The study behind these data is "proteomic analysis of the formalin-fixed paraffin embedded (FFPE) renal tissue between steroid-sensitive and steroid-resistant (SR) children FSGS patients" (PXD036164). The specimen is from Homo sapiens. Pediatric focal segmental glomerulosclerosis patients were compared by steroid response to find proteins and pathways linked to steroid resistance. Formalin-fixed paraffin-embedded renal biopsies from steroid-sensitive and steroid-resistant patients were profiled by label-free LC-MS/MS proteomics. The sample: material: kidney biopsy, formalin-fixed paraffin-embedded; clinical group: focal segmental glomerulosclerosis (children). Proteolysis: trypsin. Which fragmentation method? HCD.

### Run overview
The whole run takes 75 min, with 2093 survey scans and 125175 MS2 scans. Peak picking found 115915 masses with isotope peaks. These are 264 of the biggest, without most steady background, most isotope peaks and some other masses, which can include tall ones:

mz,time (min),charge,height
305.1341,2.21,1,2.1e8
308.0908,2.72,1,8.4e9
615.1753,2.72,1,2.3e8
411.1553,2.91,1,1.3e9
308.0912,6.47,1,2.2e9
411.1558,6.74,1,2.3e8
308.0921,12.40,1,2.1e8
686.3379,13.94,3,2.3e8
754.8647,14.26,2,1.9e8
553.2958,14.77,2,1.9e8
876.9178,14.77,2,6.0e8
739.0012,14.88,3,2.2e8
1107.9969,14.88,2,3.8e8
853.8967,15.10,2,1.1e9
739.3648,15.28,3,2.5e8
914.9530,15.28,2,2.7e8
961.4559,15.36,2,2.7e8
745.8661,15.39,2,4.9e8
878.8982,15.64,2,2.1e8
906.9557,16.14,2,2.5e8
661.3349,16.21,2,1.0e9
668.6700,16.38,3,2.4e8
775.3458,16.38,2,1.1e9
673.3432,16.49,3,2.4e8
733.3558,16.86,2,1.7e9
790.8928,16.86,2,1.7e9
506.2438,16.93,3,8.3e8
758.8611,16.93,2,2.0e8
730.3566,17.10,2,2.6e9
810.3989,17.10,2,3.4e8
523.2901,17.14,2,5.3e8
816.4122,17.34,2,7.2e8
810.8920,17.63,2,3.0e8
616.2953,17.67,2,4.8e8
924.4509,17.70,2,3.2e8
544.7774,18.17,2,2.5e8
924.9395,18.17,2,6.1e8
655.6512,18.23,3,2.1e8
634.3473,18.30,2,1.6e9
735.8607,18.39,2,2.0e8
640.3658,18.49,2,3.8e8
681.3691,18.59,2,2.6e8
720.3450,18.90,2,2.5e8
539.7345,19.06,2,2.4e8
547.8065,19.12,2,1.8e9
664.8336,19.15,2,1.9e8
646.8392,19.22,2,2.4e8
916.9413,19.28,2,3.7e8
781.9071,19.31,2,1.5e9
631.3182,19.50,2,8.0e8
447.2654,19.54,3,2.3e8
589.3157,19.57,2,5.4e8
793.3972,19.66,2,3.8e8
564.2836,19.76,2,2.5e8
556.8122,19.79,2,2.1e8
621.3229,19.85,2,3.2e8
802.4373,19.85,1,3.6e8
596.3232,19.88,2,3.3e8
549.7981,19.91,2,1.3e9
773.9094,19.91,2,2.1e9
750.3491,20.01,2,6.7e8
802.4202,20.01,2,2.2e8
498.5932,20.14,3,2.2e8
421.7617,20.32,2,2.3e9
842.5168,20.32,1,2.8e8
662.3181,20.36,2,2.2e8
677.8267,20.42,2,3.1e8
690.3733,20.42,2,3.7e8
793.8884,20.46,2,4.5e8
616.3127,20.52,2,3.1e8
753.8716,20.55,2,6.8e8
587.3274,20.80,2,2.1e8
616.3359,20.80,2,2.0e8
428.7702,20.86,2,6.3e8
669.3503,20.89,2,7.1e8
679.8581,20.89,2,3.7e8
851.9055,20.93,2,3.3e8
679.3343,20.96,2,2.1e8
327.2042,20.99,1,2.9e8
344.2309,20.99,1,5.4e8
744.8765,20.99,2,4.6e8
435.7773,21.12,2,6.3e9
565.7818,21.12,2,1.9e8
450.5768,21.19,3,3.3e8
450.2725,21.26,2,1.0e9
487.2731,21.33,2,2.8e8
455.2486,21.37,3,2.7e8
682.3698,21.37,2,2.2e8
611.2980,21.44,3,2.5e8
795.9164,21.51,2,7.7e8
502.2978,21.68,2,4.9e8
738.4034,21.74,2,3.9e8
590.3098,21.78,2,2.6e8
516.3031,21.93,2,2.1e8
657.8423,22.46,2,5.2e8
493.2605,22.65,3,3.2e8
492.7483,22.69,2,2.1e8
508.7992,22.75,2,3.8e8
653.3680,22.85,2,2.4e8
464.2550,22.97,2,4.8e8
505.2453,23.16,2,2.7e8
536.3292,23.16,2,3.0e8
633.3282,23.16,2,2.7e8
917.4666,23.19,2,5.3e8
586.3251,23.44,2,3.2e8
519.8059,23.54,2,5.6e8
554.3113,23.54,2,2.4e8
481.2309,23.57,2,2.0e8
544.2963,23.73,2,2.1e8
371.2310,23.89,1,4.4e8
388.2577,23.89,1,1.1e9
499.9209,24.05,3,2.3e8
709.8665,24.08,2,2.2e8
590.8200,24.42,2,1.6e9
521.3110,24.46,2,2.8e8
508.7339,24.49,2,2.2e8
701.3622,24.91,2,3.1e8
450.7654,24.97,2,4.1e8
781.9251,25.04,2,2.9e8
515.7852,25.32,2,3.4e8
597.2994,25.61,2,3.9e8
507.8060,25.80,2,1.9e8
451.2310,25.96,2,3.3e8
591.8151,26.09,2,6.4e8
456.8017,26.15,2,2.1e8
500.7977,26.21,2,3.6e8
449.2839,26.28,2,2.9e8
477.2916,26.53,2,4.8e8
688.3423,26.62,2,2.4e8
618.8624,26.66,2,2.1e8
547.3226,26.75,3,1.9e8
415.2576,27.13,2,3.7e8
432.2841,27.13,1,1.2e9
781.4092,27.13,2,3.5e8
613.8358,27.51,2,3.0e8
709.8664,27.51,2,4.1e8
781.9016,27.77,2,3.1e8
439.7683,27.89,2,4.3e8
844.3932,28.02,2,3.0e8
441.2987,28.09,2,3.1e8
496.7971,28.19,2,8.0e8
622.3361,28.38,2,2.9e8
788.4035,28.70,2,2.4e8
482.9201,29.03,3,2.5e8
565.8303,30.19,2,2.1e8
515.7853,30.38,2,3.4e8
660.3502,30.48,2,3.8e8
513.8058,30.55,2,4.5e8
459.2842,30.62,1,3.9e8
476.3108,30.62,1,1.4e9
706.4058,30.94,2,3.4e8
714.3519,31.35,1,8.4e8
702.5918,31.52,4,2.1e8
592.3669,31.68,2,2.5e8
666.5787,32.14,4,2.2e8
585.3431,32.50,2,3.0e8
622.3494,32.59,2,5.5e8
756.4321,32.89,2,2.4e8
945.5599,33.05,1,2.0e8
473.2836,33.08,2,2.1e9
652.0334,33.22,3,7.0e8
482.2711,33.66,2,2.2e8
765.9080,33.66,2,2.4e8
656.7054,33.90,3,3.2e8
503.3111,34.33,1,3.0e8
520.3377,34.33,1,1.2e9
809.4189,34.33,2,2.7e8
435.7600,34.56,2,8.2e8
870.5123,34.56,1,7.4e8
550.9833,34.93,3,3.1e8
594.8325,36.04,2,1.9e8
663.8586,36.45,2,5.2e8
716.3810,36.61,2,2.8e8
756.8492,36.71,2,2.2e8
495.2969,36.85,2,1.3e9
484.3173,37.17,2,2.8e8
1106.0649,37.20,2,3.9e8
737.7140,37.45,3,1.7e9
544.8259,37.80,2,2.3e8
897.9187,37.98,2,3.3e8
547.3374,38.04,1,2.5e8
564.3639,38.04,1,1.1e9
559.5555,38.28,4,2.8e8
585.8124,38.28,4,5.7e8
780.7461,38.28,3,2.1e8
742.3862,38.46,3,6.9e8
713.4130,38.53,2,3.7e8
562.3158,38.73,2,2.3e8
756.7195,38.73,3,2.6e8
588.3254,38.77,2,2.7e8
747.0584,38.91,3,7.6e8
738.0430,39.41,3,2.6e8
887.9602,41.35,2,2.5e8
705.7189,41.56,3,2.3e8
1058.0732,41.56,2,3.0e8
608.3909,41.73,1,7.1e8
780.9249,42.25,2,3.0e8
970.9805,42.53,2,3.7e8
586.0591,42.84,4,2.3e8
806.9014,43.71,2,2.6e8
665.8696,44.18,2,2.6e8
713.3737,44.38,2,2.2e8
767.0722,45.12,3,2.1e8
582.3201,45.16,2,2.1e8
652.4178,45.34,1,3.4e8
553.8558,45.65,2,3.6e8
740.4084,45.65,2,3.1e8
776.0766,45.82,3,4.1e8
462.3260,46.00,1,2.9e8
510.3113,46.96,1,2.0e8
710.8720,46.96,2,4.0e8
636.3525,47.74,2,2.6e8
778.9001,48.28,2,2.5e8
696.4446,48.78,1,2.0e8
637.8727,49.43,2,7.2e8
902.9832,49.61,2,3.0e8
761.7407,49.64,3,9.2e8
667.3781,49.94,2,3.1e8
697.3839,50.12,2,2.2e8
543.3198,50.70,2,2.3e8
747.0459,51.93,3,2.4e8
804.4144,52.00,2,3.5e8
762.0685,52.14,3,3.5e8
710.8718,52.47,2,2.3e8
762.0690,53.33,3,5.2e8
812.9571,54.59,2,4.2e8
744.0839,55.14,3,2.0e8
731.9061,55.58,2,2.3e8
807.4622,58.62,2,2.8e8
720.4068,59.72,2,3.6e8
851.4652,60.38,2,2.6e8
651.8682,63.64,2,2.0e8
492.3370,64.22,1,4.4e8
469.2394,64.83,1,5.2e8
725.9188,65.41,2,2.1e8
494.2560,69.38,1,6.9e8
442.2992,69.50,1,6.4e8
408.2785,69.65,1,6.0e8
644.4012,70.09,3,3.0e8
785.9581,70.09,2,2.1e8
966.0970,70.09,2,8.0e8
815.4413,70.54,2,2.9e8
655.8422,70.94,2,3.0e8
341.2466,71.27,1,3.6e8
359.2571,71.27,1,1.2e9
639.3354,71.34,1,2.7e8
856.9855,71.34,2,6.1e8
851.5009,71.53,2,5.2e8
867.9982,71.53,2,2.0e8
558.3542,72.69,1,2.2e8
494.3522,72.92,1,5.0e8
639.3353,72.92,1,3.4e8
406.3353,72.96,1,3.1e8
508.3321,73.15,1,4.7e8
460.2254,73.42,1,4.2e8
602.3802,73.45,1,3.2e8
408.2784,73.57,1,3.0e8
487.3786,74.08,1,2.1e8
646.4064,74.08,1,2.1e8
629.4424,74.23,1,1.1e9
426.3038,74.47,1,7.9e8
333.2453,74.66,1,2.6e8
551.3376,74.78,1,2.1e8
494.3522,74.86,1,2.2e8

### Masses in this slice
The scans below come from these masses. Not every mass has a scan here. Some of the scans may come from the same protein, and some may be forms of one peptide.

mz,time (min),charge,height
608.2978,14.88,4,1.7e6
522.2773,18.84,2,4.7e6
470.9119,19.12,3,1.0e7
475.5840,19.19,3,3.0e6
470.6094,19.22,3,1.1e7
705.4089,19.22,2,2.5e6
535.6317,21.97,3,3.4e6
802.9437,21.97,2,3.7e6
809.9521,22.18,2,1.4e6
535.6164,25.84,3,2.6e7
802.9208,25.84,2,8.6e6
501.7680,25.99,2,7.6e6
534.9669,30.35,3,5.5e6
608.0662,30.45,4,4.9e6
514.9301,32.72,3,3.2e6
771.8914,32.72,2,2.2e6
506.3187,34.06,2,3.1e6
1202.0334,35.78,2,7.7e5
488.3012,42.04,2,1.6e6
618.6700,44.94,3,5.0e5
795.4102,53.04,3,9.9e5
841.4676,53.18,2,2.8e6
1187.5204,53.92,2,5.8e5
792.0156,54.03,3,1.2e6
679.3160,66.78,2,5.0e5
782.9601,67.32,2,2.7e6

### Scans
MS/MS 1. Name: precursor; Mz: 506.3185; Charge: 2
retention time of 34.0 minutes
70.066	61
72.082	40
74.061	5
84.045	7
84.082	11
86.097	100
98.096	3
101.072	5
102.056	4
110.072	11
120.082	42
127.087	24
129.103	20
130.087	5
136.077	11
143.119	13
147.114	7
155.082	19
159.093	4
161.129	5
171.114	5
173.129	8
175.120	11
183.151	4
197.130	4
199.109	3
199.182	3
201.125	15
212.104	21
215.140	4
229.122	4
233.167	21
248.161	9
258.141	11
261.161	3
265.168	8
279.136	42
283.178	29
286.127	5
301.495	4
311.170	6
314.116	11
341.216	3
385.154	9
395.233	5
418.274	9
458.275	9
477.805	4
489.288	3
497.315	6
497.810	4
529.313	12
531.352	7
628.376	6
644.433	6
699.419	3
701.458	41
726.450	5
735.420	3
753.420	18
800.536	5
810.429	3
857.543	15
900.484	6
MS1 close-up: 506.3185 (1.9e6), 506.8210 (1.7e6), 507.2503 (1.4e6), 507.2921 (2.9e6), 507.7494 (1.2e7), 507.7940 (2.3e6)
Possible sequences:
- PNIGVLGITK | weak, 50%
Labelled peaks:
  70.066 P immonium
  72.082 V immonium
  74.061 T immonium
  84.082 K-17 immonium
  86.097 L/I immonium
  129.103 y1-18
  130.087 y1-17
  147.114 y1
  212.104 b2
  248.161 y2
  418.274 y4
  497.315 prec-18^2
  497.810 prec-17^2
  531.352 y5
  800.536 y8

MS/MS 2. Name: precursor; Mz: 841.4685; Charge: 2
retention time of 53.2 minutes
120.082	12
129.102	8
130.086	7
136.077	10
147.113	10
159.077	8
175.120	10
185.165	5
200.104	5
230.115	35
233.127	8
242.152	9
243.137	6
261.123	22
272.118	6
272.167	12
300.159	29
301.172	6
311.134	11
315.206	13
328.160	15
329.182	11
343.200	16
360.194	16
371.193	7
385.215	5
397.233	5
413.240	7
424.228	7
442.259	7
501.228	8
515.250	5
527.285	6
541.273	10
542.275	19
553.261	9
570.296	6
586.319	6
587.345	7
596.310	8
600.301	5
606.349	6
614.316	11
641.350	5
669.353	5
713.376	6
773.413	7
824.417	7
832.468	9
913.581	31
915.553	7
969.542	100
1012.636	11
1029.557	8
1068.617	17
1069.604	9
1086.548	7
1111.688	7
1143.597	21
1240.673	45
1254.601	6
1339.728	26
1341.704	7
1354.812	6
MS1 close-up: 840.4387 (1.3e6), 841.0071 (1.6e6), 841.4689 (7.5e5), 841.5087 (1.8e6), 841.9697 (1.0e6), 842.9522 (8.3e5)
Possible sequences: unknown

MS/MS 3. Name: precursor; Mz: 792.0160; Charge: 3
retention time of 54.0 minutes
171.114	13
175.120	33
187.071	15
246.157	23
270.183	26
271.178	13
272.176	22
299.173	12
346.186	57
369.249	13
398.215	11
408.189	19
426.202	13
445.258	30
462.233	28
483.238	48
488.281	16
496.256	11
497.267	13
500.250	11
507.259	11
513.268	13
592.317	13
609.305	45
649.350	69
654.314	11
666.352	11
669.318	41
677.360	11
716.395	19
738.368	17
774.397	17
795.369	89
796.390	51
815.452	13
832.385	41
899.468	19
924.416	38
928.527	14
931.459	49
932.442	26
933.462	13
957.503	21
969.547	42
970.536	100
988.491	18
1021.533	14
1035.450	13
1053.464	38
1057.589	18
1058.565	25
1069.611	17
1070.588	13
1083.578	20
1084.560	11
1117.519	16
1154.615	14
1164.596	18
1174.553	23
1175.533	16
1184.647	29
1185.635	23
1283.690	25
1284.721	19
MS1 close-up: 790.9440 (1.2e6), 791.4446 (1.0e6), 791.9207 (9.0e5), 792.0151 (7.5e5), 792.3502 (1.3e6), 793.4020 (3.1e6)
Possible sequences:
- (fo)-AFVHWYVGEGM(ox)EEGEFSEAR | moderate, 70%
Labelled peaks:
  175.120 y1
  246.157 y2
  462.233 y4
  483.238 b4
  609.305 y5
  669.318 b5
  795.369 y7
  832.385 b6
  924.416 y8
  931.459 b7
  988.491 b8
  1035.450 y9-18
  1053.464 y9
  1117.519 b9
  1174.553 b10

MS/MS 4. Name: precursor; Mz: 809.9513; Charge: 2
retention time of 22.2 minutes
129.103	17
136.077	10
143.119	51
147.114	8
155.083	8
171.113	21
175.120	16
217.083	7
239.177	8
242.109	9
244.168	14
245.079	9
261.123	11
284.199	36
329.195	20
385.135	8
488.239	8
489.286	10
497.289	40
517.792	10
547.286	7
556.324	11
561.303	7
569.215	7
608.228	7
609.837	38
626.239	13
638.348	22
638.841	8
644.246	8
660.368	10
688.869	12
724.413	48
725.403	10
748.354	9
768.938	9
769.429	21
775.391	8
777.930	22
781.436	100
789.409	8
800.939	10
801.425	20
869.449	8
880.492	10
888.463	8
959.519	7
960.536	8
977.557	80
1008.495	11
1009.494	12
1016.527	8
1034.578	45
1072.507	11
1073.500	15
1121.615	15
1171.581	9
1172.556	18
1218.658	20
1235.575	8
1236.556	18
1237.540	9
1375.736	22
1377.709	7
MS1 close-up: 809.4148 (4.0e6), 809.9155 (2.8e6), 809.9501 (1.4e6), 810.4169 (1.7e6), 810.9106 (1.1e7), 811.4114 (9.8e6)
Possible sequences:
- TK(me)PYIQVDIGGGQTK | weak, 40%
Labelled peaks:
  129.103 y1-18
  136.077 Y immonium
  147.114 y1
  244.168 b2
  547.286 y6
  556.324 b10-18^2
  660.368 y7
  775.391 y8
  800.939 prec-18^2
  801.425 prec-17^2
  959.519 b8
  1375.736 y13

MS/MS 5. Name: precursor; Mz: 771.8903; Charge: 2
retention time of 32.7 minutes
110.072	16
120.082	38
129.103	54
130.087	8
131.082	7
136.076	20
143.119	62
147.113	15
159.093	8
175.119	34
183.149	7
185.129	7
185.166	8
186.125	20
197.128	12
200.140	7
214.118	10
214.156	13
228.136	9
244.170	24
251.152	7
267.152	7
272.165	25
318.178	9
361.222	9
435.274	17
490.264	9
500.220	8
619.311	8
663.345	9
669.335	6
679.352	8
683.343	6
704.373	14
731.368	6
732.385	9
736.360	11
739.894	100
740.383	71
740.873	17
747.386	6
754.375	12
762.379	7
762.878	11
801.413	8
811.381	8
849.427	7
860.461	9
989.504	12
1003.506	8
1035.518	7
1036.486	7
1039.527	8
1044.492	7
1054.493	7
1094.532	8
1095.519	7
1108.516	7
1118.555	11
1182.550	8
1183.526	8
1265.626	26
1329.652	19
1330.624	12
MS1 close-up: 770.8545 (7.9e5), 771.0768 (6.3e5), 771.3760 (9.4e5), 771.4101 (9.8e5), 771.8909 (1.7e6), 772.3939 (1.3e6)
Possible sequences:
- AK(me)FEELNM(ox)DLFR | strong, 90%
Labelled peaks:
  120.082 F immonium
  175.119 y1
  197.128 b2-17
  214.156 b2
  361.222 b3
  435.274 y3
  490.264 b4
  619.311 b5
  704.373 y11-64^2
  732.385 b6
  736.360 y11^2
  747.386 y6-64
  762.878 prec-18^2
  811.381 y6
  860.461 y7-64
  989.504 y8-64
  1036.486 y8-17
  1108.516 b9
  1118.555 y9-64
  1182.550 y9
  1265.626 y10-64

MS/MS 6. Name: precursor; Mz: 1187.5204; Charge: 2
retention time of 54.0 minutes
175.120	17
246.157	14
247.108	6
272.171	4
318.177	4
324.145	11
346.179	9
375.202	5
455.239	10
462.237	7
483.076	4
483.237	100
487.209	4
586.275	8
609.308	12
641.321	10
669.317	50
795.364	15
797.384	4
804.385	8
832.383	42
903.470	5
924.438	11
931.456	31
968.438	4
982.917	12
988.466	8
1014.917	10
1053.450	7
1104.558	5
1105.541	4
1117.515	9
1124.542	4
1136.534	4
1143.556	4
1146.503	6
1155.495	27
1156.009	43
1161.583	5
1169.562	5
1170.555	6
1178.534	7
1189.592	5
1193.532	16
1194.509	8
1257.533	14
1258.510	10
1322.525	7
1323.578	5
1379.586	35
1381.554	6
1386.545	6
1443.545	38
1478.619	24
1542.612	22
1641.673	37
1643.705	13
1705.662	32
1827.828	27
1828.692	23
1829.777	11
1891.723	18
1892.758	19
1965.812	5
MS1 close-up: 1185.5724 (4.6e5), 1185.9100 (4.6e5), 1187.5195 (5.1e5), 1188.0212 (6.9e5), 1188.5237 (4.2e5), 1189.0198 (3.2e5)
Possible sequences:
- (fo)-AFVHWYVGEGM(ox)EEGEFSEAR | moderate, 80%
Labelled peaks:
  175.120 y1
  246.157 y2
  247.108 b2
  318.177 a3
  324.145 internal HW
  346.179 b3
  375.202 y3
  455.239 a4
  462.237 y4
  483.237 b4
  487.209 internal HWY
  586.275 internal VHWY
  609.308 y5
  641.321 a5
  669.317 b5
  795.364 y7
  804.385 a6
  832.383 b6
  931.456 b7
  988.466 b8
  1014.917 y17^2
  1053.450 y9
  1117.515 b9
  1386.545 y12
  1443.545 y13
  1542.612 y14

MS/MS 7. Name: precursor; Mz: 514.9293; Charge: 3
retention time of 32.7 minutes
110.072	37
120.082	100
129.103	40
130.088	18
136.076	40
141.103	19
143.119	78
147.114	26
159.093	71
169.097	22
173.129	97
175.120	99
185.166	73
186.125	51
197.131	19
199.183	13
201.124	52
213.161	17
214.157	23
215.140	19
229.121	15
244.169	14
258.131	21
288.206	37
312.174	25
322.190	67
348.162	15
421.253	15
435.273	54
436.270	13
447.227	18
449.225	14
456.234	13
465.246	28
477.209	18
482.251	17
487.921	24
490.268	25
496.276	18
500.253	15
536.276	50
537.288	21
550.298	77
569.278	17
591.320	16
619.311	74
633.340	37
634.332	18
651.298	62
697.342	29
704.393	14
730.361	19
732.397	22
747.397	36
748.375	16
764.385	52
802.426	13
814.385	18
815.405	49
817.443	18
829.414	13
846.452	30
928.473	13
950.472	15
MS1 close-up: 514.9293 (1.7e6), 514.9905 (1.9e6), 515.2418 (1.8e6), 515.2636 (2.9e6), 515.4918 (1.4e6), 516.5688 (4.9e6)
The same neutral mass as scan 5, at another charge and at about the same time. Shared peaks include scan 5's b2, b4, b5, b6, y1 and y3.
Possible sequences:
- AK(me)FEELNM(ox)DLFR | strong, 85%
Labelled peaks:
  120.082 F immonium
  175.120 y1
  197.131 b2-17
  214.157 b2
  322.190 y2
  435.273 y3
  490.268 b4
  550.298 y4
  591.320 a5
  619.311 b5
  633.340 y5-64
  697.342 y5
  732.397 b6
  829.414 b7-17
  846.452 b7

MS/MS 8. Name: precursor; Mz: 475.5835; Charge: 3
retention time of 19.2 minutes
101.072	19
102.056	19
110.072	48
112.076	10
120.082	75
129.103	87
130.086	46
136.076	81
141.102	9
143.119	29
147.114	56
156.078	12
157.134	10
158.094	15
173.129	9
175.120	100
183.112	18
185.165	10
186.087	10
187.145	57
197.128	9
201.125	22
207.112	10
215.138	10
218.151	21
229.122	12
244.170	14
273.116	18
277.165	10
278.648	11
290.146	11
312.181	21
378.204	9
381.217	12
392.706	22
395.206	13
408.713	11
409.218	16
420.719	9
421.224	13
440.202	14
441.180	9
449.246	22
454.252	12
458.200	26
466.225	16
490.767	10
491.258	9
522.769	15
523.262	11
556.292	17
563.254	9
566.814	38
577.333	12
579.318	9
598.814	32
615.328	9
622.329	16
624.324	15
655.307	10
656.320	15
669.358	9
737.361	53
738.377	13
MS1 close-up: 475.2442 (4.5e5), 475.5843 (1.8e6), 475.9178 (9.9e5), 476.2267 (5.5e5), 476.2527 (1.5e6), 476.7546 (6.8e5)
Possible sequences: none found

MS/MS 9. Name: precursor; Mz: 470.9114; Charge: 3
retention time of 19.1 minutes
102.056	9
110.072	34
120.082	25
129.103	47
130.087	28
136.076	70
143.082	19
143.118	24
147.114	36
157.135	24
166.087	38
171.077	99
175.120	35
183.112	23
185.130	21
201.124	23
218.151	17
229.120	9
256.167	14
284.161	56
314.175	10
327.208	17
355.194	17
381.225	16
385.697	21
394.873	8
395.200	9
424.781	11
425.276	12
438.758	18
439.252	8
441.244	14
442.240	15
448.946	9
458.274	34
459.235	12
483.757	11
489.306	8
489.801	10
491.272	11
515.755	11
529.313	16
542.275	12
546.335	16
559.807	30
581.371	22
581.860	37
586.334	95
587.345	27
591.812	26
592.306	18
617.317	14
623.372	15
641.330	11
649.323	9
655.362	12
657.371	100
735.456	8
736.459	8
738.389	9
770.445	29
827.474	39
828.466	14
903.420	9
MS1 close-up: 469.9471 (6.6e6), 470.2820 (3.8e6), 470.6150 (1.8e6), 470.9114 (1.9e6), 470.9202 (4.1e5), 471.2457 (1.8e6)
Possible sequences: unidentified

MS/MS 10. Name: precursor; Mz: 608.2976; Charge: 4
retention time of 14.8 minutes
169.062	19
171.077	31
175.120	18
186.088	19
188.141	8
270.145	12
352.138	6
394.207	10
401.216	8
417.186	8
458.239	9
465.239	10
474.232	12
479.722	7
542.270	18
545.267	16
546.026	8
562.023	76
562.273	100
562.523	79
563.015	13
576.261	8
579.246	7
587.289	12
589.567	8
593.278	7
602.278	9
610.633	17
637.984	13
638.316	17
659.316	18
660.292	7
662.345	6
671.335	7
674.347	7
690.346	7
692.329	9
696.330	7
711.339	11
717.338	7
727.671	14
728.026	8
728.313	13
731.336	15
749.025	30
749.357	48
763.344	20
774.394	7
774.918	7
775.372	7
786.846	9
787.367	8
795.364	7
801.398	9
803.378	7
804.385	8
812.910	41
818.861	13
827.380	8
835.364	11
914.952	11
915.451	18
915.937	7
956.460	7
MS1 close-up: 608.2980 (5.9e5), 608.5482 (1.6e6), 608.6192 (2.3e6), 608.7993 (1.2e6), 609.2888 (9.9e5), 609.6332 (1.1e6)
Possible sequences: no confident match

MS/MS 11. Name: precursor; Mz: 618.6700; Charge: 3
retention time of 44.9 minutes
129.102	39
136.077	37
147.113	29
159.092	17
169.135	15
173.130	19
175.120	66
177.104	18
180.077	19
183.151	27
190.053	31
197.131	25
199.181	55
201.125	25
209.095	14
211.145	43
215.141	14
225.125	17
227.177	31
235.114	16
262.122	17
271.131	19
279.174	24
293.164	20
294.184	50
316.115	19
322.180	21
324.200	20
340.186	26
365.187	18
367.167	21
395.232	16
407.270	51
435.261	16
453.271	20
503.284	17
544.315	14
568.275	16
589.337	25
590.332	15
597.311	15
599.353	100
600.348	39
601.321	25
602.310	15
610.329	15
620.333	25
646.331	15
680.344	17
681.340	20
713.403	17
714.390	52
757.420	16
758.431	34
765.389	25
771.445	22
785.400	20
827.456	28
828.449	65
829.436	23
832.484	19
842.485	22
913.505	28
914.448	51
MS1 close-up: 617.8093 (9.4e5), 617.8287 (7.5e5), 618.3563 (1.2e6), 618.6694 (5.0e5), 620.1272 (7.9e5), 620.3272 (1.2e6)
Possible sequences:
- GHYTIGK(fo)EIIDPVLDR | weak, 40%
Labelled peaks:
  136.077 Y immonium
  175.120 y1
  599.353 y5
  714.390 y6
  785.400 b7
  827.456 y7
  914.448 b8

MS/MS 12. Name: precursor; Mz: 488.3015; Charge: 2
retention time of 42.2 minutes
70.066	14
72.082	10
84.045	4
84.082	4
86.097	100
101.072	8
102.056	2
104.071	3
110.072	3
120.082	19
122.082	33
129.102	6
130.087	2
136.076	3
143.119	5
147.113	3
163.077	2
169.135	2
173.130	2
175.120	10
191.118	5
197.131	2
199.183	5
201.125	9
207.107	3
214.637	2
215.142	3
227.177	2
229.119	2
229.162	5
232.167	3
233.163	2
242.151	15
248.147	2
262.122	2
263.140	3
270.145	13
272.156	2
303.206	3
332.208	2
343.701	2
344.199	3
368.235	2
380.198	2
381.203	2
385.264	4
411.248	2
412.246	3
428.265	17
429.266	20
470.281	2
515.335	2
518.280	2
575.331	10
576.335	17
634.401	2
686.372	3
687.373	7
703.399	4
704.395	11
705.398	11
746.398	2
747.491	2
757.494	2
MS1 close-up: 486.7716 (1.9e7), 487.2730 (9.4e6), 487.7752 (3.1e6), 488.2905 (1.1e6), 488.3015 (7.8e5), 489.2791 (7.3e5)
Possible sequences: no reliable match

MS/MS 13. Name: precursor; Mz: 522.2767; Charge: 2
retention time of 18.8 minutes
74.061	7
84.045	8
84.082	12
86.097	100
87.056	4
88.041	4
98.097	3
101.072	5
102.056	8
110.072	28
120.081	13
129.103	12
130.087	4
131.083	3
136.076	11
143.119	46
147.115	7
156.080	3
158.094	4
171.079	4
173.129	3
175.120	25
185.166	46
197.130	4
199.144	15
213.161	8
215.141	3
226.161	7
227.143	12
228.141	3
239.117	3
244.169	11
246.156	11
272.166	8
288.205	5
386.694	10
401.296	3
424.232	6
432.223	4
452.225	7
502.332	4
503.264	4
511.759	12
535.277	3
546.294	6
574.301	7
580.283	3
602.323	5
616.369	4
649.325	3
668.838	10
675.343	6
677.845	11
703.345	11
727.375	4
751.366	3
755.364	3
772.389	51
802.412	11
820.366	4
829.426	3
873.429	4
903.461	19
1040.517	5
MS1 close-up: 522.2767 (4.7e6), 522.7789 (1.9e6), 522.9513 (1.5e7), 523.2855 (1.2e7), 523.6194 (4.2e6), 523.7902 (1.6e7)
Possible sequences:
- (cam)-LTPEEIER | strong, 90%
Labelled peaks:
  74.061 T immonium
  84.045 E-18 immonium
  86.097 L/I immonium
  102.056 E immonium
  143.119 a1
  158.094 y1-17
  175.120 y1
  244.169 a2
  272.166 b2
  386.694 y6^2
  546.294 y4
  675.343 y5
  755.364 y6-17
  772.389 y6
  873.429 y7

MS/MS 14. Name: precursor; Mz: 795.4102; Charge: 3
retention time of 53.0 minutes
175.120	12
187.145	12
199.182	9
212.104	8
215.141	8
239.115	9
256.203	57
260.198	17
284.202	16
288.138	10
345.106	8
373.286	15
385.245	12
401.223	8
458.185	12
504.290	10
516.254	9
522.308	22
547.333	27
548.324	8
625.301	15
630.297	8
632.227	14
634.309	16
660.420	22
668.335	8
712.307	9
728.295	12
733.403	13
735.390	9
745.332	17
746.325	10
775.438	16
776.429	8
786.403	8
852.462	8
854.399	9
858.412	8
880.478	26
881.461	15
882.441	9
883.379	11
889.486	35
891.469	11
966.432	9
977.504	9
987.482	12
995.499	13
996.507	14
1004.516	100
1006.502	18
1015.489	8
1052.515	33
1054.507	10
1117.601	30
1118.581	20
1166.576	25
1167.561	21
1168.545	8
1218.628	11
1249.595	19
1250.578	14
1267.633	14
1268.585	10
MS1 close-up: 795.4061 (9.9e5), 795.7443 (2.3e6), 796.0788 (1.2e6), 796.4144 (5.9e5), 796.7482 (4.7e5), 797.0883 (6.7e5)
Possible sequences: none found

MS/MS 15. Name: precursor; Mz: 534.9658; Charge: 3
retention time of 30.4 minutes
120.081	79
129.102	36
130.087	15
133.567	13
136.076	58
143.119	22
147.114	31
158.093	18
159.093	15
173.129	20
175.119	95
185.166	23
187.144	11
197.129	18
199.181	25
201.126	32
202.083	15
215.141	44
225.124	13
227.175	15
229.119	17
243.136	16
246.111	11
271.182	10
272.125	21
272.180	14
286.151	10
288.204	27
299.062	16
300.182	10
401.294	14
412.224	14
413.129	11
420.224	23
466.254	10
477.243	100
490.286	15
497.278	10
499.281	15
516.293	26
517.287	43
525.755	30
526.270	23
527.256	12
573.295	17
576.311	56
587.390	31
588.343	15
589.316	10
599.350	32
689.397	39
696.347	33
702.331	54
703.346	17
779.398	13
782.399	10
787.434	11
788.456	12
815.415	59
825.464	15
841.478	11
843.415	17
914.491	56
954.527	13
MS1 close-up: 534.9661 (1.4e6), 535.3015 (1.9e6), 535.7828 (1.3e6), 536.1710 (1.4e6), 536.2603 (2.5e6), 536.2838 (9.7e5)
Possible sequences: no confident match

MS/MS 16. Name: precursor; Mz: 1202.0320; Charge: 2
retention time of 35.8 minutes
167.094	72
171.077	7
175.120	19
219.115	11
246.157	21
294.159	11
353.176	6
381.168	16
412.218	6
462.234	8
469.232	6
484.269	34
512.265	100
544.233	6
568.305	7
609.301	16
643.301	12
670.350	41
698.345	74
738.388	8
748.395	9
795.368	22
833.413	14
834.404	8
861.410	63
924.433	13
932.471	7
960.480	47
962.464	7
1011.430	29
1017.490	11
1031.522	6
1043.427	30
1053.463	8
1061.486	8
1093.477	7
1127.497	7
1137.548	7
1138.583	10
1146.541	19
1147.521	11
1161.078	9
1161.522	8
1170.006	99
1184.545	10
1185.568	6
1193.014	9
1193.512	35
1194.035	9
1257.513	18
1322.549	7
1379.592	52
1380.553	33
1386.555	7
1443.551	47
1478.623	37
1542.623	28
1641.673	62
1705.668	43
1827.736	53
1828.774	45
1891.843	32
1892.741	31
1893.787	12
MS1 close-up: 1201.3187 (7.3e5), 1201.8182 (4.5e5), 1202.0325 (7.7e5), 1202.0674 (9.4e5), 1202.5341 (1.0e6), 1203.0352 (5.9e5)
Possible sequences: none found

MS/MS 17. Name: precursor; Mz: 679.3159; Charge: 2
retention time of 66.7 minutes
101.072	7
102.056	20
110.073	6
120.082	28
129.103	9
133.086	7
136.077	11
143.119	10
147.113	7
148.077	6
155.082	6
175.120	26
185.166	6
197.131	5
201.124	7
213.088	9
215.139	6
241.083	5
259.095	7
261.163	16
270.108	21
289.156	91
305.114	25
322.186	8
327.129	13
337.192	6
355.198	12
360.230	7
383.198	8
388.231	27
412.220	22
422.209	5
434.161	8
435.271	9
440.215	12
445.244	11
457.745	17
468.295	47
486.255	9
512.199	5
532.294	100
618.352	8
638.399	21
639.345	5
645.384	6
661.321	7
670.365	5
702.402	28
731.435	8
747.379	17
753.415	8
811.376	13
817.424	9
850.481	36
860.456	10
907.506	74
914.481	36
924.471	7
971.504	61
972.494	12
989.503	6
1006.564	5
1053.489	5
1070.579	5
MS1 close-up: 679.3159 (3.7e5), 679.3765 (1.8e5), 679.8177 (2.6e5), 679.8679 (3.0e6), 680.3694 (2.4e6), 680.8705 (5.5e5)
Relative to scan 5, the neutral mass is about 185.15 Da lighter. Recurring here: that scan's y1, y3 and y6. Shifted by that mass: scan 5's b4 to 305.114 (b2 here), b5 to 434.161 (b3 here).
Possible sequences:
- (fo)-FEELNM(ox)DLFR | moderate, 80%
Labelled peaks:
  102.056 E immonium
  120.082 F immonium
  148.077 a1
  175.120 y1
  305.114 b2
  322.186 y2
  434.161 b3
  435.271 y3
  532.294 y4-18
  747.379 y6-64
  811.376 y6
  924.471 y7
  989.503 y8-64
  1053.489 y8

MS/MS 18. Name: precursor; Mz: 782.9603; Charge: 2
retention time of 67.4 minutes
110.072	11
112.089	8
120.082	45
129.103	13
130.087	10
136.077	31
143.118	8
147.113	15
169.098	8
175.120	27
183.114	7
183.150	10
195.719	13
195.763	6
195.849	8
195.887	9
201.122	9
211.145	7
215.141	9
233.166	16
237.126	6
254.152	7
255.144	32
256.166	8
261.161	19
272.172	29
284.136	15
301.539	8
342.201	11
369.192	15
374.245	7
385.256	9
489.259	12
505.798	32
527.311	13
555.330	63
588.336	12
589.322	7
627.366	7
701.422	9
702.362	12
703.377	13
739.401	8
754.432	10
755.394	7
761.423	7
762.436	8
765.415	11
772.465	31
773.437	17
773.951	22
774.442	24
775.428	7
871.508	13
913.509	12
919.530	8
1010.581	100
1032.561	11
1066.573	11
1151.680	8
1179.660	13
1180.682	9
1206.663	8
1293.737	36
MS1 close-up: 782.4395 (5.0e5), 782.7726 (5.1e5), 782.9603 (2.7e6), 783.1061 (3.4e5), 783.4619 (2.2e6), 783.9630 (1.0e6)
Possible sequences:
- (fo)-ILSGRPPLGFLNPR | strong, 90%
Labelled peaks:
  120.082 F immonium
  175.120 y1
  183.114 internal LS-18
  183.150 internal PL-28
  201.122 internal LS
  211.145 internal PL
  233.166 internal FL-28
  255.144 y2-17
  261.161 internal FL
  272.172 y2
  342.201 b3
  369.192 y3-17
  505.798 y9^2
  555.330 b5
  703.377 y6
  773.951 prec-18^2
  774.442 prec-17^2
  913.509 y8
  919.530 b9
  1010.581 y9
  1206.663 y11-17
  1293.737 b12

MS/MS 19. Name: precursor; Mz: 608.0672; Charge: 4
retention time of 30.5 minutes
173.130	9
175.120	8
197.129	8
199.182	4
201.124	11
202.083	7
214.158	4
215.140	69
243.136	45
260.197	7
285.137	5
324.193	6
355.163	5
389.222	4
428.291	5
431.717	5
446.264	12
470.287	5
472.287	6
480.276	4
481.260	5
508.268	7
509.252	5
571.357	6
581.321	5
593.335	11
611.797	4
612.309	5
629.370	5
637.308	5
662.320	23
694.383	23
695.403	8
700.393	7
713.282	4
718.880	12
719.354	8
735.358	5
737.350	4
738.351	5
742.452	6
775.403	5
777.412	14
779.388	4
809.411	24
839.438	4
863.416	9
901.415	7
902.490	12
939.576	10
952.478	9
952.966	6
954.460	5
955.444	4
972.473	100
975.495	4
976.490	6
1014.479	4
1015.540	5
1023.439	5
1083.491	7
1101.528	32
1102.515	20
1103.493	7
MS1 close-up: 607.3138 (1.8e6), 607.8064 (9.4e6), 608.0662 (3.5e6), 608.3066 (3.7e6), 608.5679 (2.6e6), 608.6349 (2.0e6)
Possible sequences:
- QLFHPEQLITGK(me)EDAANNYAR | moderate, 70%
- QLFHPEQLITGKE(me)DAANNYAR | very weak, 10%
- QLFHPEQLITGKED(me)AANNYAR | very weak, 5%
Too few site-determining ions to place the modification firmly.
Labelled peaks under the best match:
  175.120 y1
  214.158 a2
  389.222 b3
  431.717 b7-18^2
  508.268 b4-18
  509.252 b4-17
  611.797 y11^2
  637.308 y5
  662.320 y12^2
  735.358 b6-17
  775.403 y14^2
  779.388 y7
  839.438 y15^2
  863.416 b7-17
  952.478 y17^2
  975.495 b8-18
  976.490 b8-17
  1023.439 y9

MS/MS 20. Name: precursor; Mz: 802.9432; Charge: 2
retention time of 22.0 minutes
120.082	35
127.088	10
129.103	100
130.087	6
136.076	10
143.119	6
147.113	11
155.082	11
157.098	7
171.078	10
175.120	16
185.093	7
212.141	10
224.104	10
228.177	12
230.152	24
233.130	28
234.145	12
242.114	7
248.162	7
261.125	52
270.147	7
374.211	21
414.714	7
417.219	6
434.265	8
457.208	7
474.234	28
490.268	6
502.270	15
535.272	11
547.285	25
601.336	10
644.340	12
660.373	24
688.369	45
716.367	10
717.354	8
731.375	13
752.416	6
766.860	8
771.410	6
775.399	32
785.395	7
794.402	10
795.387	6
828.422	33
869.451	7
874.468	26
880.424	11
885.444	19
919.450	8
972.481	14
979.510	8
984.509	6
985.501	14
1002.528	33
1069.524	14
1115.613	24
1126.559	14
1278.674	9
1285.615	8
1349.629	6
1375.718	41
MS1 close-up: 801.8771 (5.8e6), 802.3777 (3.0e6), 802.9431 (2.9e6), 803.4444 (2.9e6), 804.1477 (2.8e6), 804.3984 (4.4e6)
Possible sequences:
- TKPYIQVDIGGGQTK | very strong, 99%
Labelled peaks:
  129.103 y1-18
  130.087 y1-17
  136.076 Y immonium
  147.113 y1
  212.141 b2-18
  230.152 b2
  248.162 y2
  374.211 internal PYI
  490.268 b4
  502.270 internal PYIQ
  547.285 y6
  601.336 internal PYIQV
  660.373 y7
  688.369 y13^2
  716.367 internal PYIQVD
  752.416 y14^2
  775.399 y8
  874.468 y9
  984.509 y10-18
  985.501 y10-17
  1002.528 y10
  1115.613 b10
  1278.674 y12
  1375.718 y13

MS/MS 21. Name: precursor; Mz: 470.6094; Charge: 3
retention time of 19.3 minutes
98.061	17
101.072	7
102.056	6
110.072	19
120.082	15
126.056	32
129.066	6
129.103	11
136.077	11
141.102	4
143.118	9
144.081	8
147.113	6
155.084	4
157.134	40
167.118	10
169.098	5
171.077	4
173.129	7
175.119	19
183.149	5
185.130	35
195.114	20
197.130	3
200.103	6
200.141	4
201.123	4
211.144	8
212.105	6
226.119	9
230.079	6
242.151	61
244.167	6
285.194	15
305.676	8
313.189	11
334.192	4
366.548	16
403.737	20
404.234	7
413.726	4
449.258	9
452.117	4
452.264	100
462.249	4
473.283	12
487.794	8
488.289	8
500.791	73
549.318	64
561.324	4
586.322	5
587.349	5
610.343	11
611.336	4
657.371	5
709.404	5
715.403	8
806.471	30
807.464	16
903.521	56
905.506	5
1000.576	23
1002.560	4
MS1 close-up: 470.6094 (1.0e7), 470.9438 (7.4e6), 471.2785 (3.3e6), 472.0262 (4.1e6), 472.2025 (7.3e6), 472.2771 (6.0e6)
Possible sequences:
- LAGAPPPPVHAINR | very strong, 99%
Labelled peaks:
  101.072 internal AG-28
  110.072 H immonium
  129.066 internal AG
  141.102 internal AP-28
  157.134 a2
  167.118 b2-18
  169.098 internal AP
  175.119 y1
  185.130 b2
  195.114 internal PP
  197.130 internal PV
  200.103 internal AGA
  226.119 internal GAP
  242.151 b3
  285.194 a4
  305.676 y5^2
  313.189 b4
  403.737 y7^2
  452.264 y8^2
  473.283 y4
  488.289 internal PPPPV
  500.791 y9^2
  549.318 y10^2
  561.324 b12^2
  610.343 y5
  806.471 y7
  903.521 y8
  1000.576 y9

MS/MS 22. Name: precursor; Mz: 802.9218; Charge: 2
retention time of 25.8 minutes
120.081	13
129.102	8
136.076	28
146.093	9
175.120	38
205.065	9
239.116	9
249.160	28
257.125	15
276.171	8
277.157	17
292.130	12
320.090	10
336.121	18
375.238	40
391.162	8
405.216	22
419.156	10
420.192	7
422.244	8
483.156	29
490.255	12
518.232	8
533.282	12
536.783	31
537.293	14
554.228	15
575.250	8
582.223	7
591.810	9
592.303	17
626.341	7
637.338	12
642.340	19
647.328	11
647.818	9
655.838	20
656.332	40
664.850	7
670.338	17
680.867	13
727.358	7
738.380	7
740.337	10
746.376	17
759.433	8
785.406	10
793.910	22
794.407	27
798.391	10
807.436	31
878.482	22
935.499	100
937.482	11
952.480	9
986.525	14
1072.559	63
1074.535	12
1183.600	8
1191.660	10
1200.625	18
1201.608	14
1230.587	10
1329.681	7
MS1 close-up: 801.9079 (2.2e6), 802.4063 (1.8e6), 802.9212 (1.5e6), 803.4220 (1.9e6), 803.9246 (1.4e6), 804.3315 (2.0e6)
Possible sequences:
- LYQQHGAGLFDVTR | very strong, 99%
Labelled peaks:
  120.081 F immonium
  136.076 Y immonium
  175.120 y1
  249.160 a2
  257.125 internal QQ
  276.171 y2
  277.157 b2
  292.130 internal YQ
  375.238 y3
  405.216 b3
  420.192 internal YQQ
  533.282 b4
  536.783 y10^2
  591.810 y11-18^2
  592.303 y11-17^2
  637.338 y5
  642.340 a5
  655.838 y12-18^2
  656.332 b12-18^2
  664.850 y12^2
  670.338 b5
  727.358 b6
  746.376 y13^2
  793.910 prec-18^2
  794.407 prec-17^2
  798.391 b7
  807.436 y7
  878.482 y8
  935.499 y9
  1072.559 y10
  1183.600 y11-17
  1200.625 y11
  1230.587 b11
  1329.681 b12

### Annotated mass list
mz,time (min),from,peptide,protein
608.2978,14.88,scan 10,not assigned,-
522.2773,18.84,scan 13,(cam)-LTPEEIER,HSPA5 (or a close relative)
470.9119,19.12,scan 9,not assigned,-
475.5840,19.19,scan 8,not assigned,-
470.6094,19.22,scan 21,LAGAPPPPVHAINR,SLC23A1
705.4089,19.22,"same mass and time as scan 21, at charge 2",LAGAPPPPVHAINR,SLC23A1
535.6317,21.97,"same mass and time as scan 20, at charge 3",TKPYIQVDIGGGQTK,HSPA5
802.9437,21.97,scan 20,TKPYIQVDIGGGQTK,HSPA5
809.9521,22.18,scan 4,TK(me)PYIQVDIGGGQTK (only a guess),"HSPA5, if the peptide is right"
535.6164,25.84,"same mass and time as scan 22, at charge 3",LYQQHGAGLFDVTR,TPP1
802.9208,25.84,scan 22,LYQQHGAGLFDVTR,TPP1
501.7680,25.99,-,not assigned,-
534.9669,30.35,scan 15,not assigned,-
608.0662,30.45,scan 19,QLFHPEQLITGK(me)EDAANNYAR (site uncertain),TUBA4A (or a close relative)
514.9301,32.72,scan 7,AK(me)FEELNM(ox)DLFR,HSPA5
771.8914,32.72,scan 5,AK(me)FEELNM(ox)DLFR,HSPA5
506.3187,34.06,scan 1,PNIGVLGITK (uncertain),"SLC23A1 (or a close relative), if the peptide is right"
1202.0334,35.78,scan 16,not assigned,-
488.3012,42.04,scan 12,not assigned,-
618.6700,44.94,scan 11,GHYTIGK(fo)EIIDPVLDR (only a guess),"TUBA4A, if the peptide is right"
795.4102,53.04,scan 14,not assigned,-
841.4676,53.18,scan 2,not assigned,-
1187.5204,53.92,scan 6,(fo)-AFVHWYVGEGM(ox)EEGEFSEAR (uncertain),"TUBA4A (or a close relative), if the peptide is right"
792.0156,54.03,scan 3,(fo)-AFVHWYVGEGM(ox)EEGEFSEAR (uncertain),"TUBA4A (or a close relative), if the peptide is right"
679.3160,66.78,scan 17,(fo)-FEELNM(ox)DLFR (uncertain),"HSPA5, if the peptide is right"
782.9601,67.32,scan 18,(fo)-ILSGRPPLGFLNPR,TPP1

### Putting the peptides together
- Scans 5, 7, 13 and 20: 3 peptides of Endoplasmic reticulum chaperone BiP (HSPA5, P11021). These scans cover residues 124-138, 325-336 and 533-540 of its 654 residues. 1 of the peptides could also come from a close relative. Scans 4 and 17 may belong here too.
- Scans 18 and 22: 2 peptides of Tripeptidyl-peptidase 1 (TPP1, O14773). These scans cover residues 493-520 of its 563 residues.